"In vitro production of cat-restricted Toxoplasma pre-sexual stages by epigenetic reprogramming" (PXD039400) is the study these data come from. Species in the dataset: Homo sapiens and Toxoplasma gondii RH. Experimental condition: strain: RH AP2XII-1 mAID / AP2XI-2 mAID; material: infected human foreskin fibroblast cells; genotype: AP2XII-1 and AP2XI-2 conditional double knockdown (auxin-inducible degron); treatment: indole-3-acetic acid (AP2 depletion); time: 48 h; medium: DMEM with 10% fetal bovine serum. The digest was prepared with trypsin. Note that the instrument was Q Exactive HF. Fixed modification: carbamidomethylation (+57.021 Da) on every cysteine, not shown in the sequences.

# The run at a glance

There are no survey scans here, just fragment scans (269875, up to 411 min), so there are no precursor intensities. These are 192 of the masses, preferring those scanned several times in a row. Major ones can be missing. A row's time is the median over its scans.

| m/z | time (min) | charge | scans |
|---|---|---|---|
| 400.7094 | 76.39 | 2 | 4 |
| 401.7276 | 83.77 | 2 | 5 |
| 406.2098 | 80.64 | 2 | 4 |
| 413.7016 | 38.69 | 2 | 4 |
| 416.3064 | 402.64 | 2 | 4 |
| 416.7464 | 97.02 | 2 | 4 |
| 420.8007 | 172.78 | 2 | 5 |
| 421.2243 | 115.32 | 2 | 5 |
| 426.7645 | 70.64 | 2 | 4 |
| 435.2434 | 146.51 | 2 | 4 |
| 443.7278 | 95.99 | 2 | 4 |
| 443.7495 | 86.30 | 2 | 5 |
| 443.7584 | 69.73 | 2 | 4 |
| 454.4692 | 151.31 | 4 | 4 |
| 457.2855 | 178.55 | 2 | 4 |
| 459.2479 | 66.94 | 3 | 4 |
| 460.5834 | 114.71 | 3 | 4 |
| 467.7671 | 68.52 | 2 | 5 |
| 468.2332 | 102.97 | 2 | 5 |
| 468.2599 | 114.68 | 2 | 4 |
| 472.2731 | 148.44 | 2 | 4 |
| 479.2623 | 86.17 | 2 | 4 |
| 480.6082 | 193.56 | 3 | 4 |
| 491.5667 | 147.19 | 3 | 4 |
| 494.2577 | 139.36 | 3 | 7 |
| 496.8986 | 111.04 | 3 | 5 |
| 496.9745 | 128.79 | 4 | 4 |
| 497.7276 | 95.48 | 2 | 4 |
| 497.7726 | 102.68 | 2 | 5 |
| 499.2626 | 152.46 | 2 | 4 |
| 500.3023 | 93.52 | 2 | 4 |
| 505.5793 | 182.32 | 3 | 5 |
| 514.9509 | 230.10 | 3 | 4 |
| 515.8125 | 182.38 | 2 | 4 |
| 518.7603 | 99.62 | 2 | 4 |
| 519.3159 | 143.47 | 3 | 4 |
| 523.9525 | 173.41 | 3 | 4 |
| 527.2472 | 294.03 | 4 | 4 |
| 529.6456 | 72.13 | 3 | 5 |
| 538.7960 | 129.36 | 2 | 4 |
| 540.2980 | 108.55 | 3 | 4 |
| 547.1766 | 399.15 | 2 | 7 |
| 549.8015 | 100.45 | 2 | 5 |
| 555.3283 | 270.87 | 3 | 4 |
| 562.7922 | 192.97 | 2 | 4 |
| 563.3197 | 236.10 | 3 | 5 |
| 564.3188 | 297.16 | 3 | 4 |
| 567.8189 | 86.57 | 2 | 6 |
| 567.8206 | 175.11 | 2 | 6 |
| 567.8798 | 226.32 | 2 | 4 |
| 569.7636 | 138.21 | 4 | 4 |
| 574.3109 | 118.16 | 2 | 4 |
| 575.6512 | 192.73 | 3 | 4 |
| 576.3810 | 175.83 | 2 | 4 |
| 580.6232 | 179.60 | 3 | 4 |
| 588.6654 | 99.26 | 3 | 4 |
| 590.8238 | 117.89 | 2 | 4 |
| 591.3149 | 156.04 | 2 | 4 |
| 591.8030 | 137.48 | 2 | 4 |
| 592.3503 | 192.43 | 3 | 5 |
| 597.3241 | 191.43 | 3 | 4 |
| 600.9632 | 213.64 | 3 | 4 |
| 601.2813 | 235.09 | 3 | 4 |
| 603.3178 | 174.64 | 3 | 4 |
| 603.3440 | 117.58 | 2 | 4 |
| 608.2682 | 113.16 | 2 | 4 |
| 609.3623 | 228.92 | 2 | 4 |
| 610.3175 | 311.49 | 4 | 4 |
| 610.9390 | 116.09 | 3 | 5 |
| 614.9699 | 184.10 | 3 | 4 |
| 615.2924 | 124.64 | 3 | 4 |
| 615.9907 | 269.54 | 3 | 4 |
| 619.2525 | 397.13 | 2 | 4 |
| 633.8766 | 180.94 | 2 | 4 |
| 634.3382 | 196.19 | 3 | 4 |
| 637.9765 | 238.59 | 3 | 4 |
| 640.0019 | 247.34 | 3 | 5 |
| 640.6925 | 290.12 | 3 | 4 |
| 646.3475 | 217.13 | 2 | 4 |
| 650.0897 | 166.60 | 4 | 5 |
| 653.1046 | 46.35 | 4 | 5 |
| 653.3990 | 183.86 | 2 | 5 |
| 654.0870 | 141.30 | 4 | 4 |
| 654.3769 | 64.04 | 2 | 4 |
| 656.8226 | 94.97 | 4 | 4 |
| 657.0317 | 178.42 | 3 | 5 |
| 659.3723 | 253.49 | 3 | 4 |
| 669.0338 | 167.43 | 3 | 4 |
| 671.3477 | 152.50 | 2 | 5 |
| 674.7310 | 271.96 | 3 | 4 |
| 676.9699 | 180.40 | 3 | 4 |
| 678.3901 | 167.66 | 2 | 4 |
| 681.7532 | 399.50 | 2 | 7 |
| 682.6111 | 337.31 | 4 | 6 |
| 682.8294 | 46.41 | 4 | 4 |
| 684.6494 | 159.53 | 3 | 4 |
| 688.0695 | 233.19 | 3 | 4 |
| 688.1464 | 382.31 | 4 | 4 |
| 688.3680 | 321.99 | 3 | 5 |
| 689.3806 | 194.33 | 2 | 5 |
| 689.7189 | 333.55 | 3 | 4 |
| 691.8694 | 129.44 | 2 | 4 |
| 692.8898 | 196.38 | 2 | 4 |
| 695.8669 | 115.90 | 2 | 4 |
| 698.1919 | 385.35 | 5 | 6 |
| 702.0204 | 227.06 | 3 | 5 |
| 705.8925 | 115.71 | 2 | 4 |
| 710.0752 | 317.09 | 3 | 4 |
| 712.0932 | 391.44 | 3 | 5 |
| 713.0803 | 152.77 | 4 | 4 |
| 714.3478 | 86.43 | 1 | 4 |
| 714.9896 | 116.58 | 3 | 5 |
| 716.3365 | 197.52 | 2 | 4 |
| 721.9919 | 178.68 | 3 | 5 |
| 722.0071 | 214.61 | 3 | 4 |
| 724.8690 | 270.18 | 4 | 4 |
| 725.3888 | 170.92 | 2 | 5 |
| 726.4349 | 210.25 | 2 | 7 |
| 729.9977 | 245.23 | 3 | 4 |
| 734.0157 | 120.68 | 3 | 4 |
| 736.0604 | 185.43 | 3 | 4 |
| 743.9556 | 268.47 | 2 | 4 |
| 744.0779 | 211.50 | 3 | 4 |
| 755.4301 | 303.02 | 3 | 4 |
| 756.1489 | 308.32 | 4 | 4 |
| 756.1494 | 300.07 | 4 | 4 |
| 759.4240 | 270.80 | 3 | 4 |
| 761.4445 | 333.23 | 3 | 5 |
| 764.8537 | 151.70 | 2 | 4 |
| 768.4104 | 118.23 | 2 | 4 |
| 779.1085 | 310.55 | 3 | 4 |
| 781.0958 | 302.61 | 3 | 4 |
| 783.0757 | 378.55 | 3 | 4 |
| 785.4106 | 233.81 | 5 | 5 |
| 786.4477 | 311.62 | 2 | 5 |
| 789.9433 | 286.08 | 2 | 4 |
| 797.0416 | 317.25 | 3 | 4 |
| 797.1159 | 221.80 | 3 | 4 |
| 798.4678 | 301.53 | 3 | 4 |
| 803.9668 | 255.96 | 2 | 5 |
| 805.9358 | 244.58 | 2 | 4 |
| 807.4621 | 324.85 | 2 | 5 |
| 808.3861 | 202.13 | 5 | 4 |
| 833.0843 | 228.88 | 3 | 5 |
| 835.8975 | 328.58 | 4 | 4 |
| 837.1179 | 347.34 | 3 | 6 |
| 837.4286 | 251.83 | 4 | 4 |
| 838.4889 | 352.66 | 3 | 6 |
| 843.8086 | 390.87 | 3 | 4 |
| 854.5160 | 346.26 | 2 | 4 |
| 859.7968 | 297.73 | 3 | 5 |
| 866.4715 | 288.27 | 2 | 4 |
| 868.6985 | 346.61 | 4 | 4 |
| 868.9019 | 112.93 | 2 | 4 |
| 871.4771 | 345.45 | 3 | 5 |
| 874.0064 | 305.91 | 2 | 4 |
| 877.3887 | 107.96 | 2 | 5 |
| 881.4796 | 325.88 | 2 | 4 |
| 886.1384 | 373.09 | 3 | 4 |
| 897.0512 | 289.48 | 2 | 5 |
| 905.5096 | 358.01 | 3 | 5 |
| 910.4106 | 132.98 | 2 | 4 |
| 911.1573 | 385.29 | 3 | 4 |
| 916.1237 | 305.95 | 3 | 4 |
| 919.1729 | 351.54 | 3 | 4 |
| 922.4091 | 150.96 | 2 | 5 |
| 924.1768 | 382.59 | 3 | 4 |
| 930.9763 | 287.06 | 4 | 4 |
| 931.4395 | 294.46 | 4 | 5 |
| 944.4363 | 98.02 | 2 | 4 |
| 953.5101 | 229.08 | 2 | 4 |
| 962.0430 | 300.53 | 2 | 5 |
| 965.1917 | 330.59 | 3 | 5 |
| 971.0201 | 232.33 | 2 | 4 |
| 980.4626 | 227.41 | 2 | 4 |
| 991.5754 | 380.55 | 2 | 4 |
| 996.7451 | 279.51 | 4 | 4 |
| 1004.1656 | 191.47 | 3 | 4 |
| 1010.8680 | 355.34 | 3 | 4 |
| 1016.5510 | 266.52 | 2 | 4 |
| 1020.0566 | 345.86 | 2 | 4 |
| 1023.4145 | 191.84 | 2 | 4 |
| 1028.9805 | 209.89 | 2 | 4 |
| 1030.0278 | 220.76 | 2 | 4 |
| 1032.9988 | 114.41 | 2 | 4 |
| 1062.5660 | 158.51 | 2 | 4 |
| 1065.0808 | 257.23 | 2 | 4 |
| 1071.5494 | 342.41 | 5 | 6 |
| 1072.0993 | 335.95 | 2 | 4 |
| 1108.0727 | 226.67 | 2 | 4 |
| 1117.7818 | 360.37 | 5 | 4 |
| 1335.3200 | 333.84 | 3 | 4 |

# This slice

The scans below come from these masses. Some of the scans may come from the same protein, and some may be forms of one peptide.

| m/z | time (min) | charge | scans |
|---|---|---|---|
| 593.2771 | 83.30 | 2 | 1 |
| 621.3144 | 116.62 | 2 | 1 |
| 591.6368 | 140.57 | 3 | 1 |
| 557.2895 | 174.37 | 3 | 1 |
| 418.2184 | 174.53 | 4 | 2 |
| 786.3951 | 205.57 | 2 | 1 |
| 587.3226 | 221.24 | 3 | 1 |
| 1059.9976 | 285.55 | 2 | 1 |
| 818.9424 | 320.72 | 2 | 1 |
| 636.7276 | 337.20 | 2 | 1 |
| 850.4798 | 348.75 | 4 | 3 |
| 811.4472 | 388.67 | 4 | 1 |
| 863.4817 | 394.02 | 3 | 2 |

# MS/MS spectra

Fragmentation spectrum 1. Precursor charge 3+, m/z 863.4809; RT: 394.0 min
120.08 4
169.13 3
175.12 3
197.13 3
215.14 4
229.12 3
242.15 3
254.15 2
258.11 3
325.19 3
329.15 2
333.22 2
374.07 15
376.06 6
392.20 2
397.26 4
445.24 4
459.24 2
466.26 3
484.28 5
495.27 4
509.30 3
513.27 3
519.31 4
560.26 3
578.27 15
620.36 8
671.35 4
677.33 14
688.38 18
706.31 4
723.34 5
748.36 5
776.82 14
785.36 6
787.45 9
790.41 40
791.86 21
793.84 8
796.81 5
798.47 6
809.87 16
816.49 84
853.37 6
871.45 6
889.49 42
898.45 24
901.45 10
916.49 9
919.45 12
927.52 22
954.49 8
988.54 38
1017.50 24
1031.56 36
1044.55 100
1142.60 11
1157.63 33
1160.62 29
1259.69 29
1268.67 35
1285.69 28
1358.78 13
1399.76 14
Peak annotations: {"333.22": "y3+", "519.31": "y5+", "620.36": "y6+", "816.49": "y8+", "1031.56": "y10+", "1160.62": "y11+", "1259.69": "y12+", "1358.78": "y13+", "919.45": "b8+", "798.47": "y8-H2O+", "927.52": "y9-NH3+", "1142.60": "y11-H2O+", "901.45": "b8-H2O+", "215.14": "a2+", "325.19": "int QPV", "392.20": "int PFF", "484.28": "int PVTSV", "578.27": "int PFFAD", "677.33": "int PFFADV", "120.08": "imm(F)"}
Proposed peptides:
#1 ELPFFADVLVVVVESQPVTSVVSK (strong)

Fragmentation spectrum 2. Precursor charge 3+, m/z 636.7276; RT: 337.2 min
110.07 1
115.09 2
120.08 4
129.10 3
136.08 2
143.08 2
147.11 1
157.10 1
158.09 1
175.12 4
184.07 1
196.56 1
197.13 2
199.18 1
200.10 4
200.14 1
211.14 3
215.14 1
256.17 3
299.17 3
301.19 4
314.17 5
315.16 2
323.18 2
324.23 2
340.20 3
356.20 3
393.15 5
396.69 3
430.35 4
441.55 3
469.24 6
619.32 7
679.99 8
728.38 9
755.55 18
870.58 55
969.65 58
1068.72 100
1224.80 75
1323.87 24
Peak annotations: {"175.12": "y1+", "755.55": "y6+", "870.58": "y7+", "969.65": "y8+", "1068.72": "y9+", "1224.80": "y11+", "1323.87": "y12+", "143.08": "b2+", "158.09": "y1-NH3+", "200.14": "y3-NH3++", "115.09": "a2+", "129.10": "int GV-CO", "157.10": "int GV", "200.10": "int AQ", "256.17": "int VGV", "299.17": "int VAQ", "314.17": "int VVD", "356.20": "int GVAQ"}
Proposed peptides:
#1 AASGVAQVGVVVDLLLLKR (strong)

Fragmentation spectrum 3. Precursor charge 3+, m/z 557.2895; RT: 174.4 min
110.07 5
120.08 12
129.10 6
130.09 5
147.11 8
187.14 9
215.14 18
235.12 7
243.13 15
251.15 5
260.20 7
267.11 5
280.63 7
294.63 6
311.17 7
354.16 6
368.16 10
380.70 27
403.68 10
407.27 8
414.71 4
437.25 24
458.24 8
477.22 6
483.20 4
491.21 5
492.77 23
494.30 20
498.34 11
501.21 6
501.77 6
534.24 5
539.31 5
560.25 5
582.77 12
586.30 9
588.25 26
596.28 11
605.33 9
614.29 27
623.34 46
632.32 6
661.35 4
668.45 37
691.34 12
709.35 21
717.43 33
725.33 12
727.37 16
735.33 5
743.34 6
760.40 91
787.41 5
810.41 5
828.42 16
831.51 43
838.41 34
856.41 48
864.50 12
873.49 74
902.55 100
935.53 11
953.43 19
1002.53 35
Peak annotations: {"147.11": "y1+", "260.20": "y2+", "407.27": "y3+", "717.43": "y6+", "864.50": "y7+", "935.53": "y8+", "235.12": "b2+", "588.25": "b5+", "294.63": "b5++", "735.33": "b6+", "368.16": "b6++", "403.68": "b7++", "953.43": "b8+", "477.22": "b8++", "582.77": "b10++", "129.10": "y1-H2O+", "130.09": "y1-NH3+", "311.17": "int PNV", "458.24": "int FPNV", "501.21": "int ESHF", "110.07": "imm(H)", "120.08": "imm(F)"}
Proposed peptides:
#1 PHESHFAFPNVFLK (very strong)

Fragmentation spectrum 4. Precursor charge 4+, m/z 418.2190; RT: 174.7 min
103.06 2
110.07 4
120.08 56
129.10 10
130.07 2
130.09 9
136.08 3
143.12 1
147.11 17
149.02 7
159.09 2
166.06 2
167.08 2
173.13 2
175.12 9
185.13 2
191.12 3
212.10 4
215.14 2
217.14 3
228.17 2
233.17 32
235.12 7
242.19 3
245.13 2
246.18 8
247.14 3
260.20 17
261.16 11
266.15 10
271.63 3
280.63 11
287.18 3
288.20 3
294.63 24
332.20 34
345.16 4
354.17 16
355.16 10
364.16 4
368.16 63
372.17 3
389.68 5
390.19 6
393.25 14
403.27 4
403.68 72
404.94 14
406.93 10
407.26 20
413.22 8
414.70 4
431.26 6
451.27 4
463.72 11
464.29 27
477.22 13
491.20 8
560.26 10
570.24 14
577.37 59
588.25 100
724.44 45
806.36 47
The same neutral mass as scan 3, in a different charge state and at about the same time. Recurring here: that scan's b5+, b5++, b6++, b7++, b8++, y1+, y2+ and y3+.
Peak annotations: {"147.11": "y1+", "260.20": "y2+", "407.26": "y3+", "235.12": "b2+", "364.16": "b3+", "588.25": "b5+", "294.63": "b5++", "368.16": "b6++", "806.36": "b7+", "403.68": "b7++", "477.22": "b8++", "129.10": "y1-H2O+", "130.09": "y1-NH3+", "242.19": "y2-H2O+", "570.24": "b5-H2O+", "560.26": "a5+", "212.10": "int PN", "217.14": "int FP-CO", "233.17": "int FL-CO", "245.13": "int FP", "247.14": "int VF", "261.16": "int FL", "491.20": "int HESH", "110.07": "imm(H)", "120.08": "imm(F)"}
Proposed peptides:
#1 PHESHFAFPNVFLK (very strong)

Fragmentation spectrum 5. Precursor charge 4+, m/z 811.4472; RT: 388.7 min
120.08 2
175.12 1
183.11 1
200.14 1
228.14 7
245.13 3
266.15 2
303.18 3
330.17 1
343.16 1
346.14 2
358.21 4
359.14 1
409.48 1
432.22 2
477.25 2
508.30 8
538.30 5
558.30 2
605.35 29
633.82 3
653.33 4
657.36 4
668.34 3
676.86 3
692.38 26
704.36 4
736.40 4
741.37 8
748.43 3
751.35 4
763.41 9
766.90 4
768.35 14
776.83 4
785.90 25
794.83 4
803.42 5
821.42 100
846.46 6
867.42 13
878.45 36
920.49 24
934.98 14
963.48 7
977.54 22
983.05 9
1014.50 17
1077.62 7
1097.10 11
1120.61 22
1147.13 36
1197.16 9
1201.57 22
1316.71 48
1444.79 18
Peak annotations: {"175.12": "y1+", "508.30": "y4+", "605.35": "y5+", "303.18": "y5++", "692.38": "y6+", "821.42": "y7+", "920.49": "y8+", "1120.61": "y10+", "1316.71": "y12+", "1444.79": "y13+", "1147.13": "y21++", "228.14": "b2+", "704.36": "b6+", "803.42": "y7-H2O+", "1097.10": "b20-NH3++", "200.14": "a2+", "343.16": "int NID", "120.08": "imm(F)"}
Proposed peptides:
#1 INIDTFFVTLDGIVHLQPVSLVESPPVHR (strong)

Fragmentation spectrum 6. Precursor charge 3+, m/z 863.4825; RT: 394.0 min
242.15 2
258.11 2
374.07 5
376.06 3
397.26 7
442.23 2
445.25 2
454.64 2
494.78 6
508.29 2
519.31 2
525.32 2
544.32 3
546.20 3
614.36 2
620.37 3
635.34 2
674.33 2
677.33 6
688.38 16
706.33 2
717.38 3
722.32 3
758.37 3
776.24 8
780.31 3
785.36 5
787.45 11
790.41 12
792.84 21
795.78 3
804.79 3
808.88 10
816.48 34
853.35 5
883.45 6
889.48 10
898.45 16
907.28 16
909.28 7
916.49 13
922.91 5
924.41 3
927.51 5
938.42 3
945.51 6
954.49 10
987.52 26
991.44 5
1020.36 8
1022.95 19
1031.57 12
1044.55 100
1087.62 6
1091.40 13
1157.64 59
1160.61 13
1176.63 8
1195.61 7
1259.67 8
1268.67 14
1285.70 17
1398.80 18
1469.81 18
The same precursor as scan 1 and at about the same time. The peaks in common include that scan's y5+, y8+, y10+, y11+ and y12+.
Peak annotations: {"519.31": "y5+", "816.48": "y8+", "1031.57": "y10+", "1160.61": "y11+", "1259.67": "y12+", "927.51": "y9-NH3+"}
Proposed peptides:
#1 ELPFFADVLVVVVESQPVTSVVSK (strong)

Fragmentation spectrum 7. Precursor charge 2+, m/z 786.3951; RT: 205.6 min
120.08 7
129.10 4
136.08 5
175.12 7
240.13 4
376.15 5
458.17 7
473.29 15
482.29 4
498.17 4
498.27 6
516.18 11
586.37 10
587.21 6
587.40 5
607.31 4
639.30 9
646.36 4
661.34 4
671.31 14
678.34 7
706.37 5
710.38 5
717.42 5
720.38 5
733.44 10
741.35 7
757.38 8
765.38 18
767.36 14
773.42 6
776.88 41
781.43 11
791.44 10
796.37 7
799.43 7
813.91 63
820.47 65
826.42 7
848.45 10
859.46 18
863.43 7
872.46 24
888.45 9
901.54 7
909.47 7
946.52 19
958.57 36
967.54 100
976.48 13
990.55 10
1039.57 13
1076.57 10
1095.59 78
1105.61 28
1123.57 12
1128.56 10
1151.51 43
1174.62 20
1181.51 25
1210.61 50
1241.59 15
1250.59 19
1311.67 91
Peak annotations: {"175.12": "y1+", "473.29": "y4+", "586.37": "y5+", "733.44": "y6+", "820.47": "y7+", "967.54": "y8+", "1095.59": "y10+", "1210.61": "y11+", "1311.67": "y12+", "458.17": "b4-H2O+", "516.18": "b5-NH3+", "587.21": "b6-NH3+", "776.88": "precursor-H2O++", "120.08": "imm(F)"}
Proposed peptides:
#1 QMTDGAFSFIGQIR picked at isotope +1 (very strong)

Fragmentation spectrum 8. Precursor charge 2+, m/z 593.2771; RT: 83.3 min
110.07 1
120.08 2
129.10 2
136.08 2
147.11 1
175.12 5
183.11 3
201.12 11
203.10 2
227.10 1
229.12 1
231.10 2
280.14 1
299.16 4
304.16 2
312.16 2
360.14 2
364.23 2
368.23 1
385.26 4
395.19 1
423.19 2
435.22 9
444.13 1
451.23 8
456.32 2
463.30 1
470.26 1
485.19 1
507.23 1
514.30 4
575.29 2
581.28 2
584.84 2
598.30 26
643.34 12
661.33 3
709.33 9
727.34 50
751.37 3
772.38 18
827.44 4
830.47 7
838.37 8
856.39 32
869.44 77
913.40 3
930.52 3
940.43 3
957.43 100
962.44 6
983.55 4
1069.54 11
Peak annotations: {"175.12": "y1+", "304.16": "y2+", "451.23": "y3+", "598.30": "y4+", "727.34": "y5+", "856.39": "y6+", "957.43": "y7+", "229.12": "b2+", "709.33": "y5-H2O+", "838.37": "y6-H2O+", "312.16": "b3-H2O+", "201.12": "a2+", "203.10": "int TE-CO", "231.10": "int TE", "360.14": "int TEE", "120.08": "imm(F)"}
Proposed peptides:
#1 EVTEEFFER (very strong)
Further peaks fit a co-eluting peptide: ISIPEEEPLR, charge 2, m/z 591.82; its peaks: y3+ 385.26, y4+ 514.30, y5+ 643.34, y6+ 772.38, y7+ 869.44

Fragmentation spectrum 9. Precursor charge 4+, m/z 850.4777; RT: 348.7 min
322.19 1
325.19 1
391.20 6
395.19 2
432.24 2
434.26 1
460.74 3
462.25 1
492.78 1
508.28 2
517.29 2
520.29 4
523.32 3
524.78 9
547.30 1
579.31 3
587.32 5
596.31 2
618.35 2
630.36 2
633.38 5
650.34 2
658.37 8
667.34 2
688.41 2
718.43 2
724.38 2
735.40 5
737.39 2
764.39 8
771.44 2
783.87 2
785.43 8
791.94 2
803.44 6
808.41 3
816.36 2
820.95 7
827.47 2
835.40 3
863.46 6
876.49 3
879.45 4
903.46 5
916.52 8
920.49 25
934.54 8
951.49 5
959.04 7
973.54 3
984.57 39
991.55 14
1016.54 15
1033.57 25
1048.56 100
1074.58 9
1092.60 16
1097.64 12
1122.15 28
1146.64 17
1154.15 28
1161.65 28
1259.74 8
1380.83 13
Peak annotations: {"391.20": "y3+", "587.32": "y5+", "724.38": "y6+", "951.49": "y8+", "1048.56": "y9+", "524.78": "y9++", "1161.65": "y10+", "1154.15": "y22++", "803.44": "y23+++", "520.29": "b5+", "633.38": "b6+", "934.54": "b9+", "991.55": "b10+", "1092.60": "b11+", "523.32": "y5-CH4SO+", "835.40": "y7-NH3+", "984.57": "y9-CH4SO+", "492.78": "y9-CH4SO++", "1380.83": "y13-CH4SO+", "1122.15": "y22-CH4SO++", "916.52": "b9-H2O+", "973.54": "b10-H2O+", "1074.58": "b11-H2O+", "322.19": "int HAL", "325.19": "int PVQ", "395.19": "int PPAE", "462.25": "int PVQH", "508.28": "int PPAEL", "658.37": "int PVQHPV"}
Proposed peptides:
#1 TPHALLTSLGTPPAELANAVGLLLPVQHPVPM(ox)K (strong)

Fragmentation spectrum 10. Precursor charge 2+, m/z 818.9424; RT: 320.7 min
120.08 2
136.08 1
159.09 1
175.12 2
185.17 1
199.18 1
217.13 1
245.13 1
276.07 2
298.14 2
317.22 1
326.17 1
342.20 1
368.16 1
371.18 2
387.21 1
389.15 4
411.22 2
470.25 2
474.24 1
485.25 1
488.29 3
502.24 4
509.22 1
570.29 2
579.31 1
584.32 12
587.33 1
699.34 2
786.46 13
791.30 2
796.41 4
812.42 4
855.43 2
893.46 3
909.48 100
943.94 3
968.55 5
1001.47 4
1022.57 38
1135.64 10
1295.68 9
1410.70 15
Peak annotations: {"175.12": "y1+", "485.25": "y3+", "584.32": "y4+", "699.34": "y5+", "812.42": "y6+", "909.48": "y7+", "1022.57": "y8+", "1135.64": "y9+", "1295.68": "y10+", "1410.70": "y11+", "342.20": "b3+", "502.24": "b4+", "199.18": "a2+", "474.24": "a4+", "276.07": "int DC", "326.17": "int PLD", "387.21": "int CLL", "389.15": "int LDC", "120.08": "imm(F)", "136.08": "imm(Y)"}
Proposed peptides:
#1 LLDCLLPLDVYFR (very strong)

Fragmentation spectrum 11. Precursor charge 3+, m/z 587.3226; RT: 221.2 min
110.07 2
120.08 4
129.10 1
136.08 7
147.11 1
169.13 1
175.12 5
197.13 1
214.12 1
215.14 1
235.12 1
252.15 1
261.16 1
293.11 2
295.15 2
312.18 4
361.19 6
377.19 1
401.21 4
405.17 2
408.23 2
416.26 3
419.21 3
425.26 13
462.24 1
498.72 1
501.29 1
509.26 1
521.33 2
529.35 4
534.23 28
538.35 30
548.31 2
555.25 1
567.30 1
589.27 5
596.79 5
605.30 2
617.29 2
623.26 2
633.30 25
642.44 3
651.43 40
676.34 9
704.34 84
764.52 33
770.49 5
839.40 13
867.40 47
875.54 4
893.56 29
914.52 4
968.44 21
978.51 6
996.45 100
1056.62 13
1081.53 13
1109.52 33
Peak annotations: {"175.12": "y1+", "312.18": "y2+", "425.26": "y3+", "538.35": "y4+", "651.43": "y5+", "764.52": "y6+", "893.56": "y7+", "1056.62": "y8+", "419.21": "b3+", "534.23": "b4+", "633.30": "b5+", "704.34": "b6+", "867.40": "b7+", "996.45": "b8+", "1109.52": "b9+", "295.15": "y2-NH3+", "408.23": "y3-NH3+", "875.54": "y7-H2O+", "676.34": "a6+", "1081.53": "a9+", "293.11": "int YE", "110.07": "imm(H)", "120.08": "imm(F)", "136.08": "imm(Y)"}
Proposed peptides:
#1 RFDDVAYELLLLHR (very strong)

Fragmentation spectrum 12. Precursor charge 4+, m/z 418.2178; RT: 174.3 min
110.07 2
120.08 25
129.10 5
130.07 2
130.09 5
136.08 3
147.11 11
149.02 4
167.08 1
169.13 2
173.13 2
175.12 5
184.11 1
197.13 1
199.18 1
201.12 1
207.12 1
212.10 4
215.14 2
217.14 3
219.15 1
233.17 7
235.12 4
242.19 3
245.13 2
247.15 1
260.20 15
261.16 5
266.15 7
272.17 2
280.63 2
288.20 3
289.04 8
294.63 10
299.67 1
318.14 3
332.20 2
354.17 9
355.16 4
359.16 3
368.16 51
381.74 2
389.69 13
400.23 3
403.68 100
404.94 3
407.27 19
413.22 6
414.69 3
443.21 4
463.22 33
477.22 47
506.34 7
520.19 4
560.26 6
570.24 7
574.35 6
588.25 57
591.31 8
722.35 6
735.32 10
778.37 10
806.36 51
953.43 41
The same neutral mass as scan 3, in a different charge state and at about the same time. Shared peaks include scan 3's b6+, b6++, b7++, b8+, b8++, y1+, y2+ and y3+.
Peak annotations: {"147.11": "y1+", "260.20": "y2+", "407.27": "y3+", "506.34": "y4+", "235.12": "b2+", "588.25": "b5+", "294.63": "b5++", "735.32": "b6+", "368.16": "b6++", "806.36": "b7+", "403.68": "b7++", "953.43": "b8+", "477.22": "b8++", "129.10": "y1-H2O+", "130.09": "y1-NH3+", "242.19": "y2-H2O+", "570.24": "b5-H2O+", "560.26": "a5+", "778.37": "a7+", "184.11": "int PN-CO", "212.10": "int PN", "219.15": "int VF-CO", "233.17": "int FL-CO", "245.13": "int FP", "247.15": "int VF", "261.16": "int FL", "443.21": "int SHFA", "110.07": "imm(H)", "120.08": "imm(F)"}
Proposed peptides:
#1 PHESHFAFPNVFLK (very strong)

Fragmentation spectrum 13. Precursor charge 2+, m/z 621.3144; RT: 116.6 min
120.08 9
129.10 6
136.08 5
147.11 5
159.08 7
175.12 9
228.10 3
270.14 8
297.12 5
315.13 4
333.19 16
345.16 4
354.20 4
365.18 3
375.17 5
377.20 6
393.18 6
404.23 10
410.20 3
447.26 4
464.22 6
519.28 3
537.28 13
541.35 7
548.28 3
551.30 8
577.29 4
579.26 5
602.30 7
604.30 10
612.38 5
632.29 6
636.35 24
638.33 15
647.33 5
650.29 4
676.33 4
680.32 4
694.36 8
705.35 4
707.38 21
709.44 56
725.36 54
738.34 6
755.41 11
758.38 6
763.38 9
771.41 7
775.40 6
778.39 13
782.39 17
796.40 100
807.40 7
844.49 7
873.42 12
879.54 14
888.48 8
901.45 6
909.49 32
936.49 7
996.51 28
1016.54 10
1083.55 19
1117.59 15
Peak annotations: {"147.11": "y1+", "333.19": "y2+", "404.23": "y3+", "551.30": "y4+", "638.33": "y5+", "725.36": "y6+", "796.40": "y7+", "909.49": "y8+", "996.51": "y9+", "1083.55": "y10+", "129.10": "y1-H2O+", "778.39": "y7-H2O+", "228.10": "b3-H2O+", "315.13": "b4-H2O+", "393.18": "int ASSF", "120.08": "imm(F)"}
Proposed peptides:
#1 GTSSLASSFAWK (very strong)

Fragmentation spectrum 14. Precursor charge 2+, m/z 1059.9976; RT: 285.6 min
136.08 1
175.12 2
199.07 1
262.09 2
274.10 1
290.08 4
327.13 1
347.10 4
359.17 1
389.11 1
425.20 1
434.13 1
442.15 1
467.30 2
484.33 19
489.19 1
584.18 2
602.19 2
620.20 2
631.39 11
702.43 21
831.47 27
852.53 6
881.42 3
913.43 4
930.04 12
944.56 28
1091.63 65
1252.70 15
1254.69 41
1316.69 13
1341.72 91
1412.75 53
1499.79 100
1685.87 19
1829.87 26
Peak annotations: {"175.12": "y1+", "484.33": "y4+", "631.39": "y5+", "702.43": "y6+", "831.47": "y7+", "944.56": "y8+", "1091.63": "y9+", "1254.69": "y10+", "1341.72": "y11+", "1412.75": "y12+", "1499.79": "y13+", "1685.87": "y15+", "290.08": "b2+", "347.10": "b3+", "434.13": "b4+", "620.20": "b6+", "467.30": "y4-NH3+", "602.19": "b6-H2O+", "262.09": "a2+", "274.10": "int EGS", "136.08": "imm(Y)"}
Proposed peptides:
#1 CEGSGESASYFLEAFPVLR (very strong)

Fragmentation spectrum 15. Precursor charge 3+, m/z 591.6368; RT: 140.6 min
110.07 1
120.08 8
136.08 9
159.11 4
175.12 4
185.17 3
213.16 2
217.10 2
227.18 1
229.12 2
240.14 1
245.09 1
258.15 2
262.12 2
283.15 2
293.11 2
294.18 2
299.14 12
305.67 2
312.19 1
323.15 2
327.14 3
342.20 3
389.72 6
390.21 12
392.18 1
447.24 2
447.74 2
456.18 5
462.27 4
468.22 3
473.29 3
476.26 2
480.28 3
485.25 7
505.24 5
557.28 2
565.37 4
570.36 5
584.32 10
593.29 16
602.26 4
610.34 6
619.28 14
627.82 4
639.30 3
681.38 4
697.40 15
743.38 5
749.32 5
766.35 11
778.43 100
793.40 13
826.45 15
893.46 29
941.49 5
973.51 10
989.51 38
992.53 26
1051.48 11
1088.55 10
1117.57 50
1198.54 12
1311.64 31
Peak annotations: {"175.12": "y1+", "485.25": "y3+", "584.32": "y4+", "697.40": "y5+", "826.45": "y6+", "989.51": "y7+", "1117.57": "y8+", "627.82": "y9++", "1311.64": "y10+", "262.12": "b2+", "468.22": "y3-NH3+", "245.09": "b2-NH3+", "639.30": "b6-NH3+", "240.14": "int TVG-H2O", "258.15": "int TVG", "323.15": "int GHQ", "342.20": "int ELV", "110.07": "imm(H)", "120.08": "imm(F)", "136.08": "imm(Y)"}
Proposed peptides:
#1 FNTVGHQYELVFYR (strong)

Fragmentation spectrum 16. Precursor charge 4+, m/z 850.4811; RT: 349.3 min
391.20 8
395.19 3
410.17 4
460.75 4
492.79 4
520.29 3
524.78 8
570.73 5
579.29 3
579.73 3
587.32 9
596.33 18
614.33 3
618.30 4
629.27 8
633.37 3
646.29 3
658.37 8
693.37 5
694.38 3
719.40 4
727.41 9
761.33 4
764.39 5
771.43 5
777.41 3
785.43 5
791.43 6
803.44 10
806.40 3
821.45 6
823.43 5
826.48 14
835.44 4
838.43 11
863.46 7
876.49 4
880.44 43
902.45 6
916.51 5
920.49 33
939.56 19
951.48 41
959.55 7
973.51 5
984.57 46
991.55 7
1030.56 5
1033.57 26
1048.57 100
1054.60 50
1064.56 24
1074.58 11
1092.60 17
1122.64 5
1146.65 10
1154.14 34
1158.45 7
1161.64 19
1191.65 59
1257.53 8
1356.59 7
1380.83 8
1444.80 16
The same precursor as scan 9. Shared peaks include that scan's b11+, y3+, y5+, y9+, y9++, y10+, y22++ and y23+++.
Peak annotations: {"391.20": "y3+", "587.32": "y5+", "1048.57": "y9+", "524.78": "y9++", "1161.64": "y10+", "1154.14": "y22++", "803.44": "y23+++", "520.29": "b5+", "633.37": "b6+", "821.45": "b8+", "991.55": "b10+", "1092.60": "b11+", "1380.83": "y13-CH4SO+", "916.51": "b9-H2O+", "1074.58": "b11-H2O+", "791.43": "b16-H2O++", "395.19": "int PPAE", "658.37": "int PVQHPV"}
Proposed peptides:
#1 TPHALLTSLGTPPAELANAVGLLLPVQHPVPM(ox)K (strong)

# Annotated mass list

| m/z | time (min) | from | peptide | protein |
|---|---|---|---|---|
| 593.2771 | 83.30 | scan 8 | EVTEEFFER | RNA helicase-1 (B6KVH6) |
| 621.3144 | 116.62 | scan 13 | GTSSLASSFAWK | RNA helicase-1 (B6KVH6) |
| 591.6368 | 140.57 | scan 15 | FNTVGHQYELVFYR | OB-fold nucleic acid binding domain-containing protein (B9QFQ4) |
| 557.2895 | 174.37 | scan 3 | PHESHFAFPNVFLK | RNA helicase-1 (B6KVH6) |
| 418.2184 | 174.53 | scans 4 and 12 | PHESHFAFPNVFLK | RNA helicase-1 (B6KVH6) |
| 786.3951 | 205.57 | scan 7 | QMTDGAFSFIGQIR picked at isotope +1 | OB-fold nucleic acid binding domain-containing protein (B9QFQ4) |
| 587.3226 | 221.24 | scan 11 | RFDDVAYELLLLHR | RNA helicase-1 (B6KVH6) |
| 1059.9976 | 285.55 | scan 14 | CEGSGESASYFLEAFPVLR | RNA helicase-1 (B6KVH6) |
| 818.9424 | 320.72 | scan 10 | LLDCLLPLDVYFR | OB-fold nucleic acid binding domain-containing protein (B9QFQ4) |
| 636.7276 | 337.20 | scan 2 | AASGVAQVGVVVDLLLLKR | RNA helicase-1 (B6KVH6) |
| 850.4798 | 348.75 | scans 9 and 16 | TPHALLTSLGTPPAELANAVGLLLPVQHPVPM(ox)K | RNA helicase-1 (B6KVH6) |
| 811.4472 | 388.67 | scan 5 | INIDTFFVTLDGIVHLQPVSLVESPPVHR | RNA helicase-1 (B6KVH6) |
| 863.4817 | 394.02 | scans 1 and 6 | ELPFFADVLVVVVESQPVTSVVSK | OB-fold nucleic acid binding domain-containing protein (B9QFQ4) |

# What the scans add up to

- Scans 1, 6, 7, 10 and 15: 4 peptides of OB-fold nucleic acid binding domain-containing protein (TGVEG_203170, B9QFQ4, Toxoplasma gondii). These scans cover residues 312-325, 359-382, 510-523 and 634-646 of its 726 residues.
- Scans 2, 3, 4, 5, 8, 9, 11, 12, 13, 14 and 16: 8 peptides of RNA helicase-1 (BN1205_105920, B6KVH6, Toxoplasma gondii). These scans cover residues 119-130, 167-199, 227-245, 267-285, 294-307, 364-392, 437-450 and 454-462 of its 479 residues.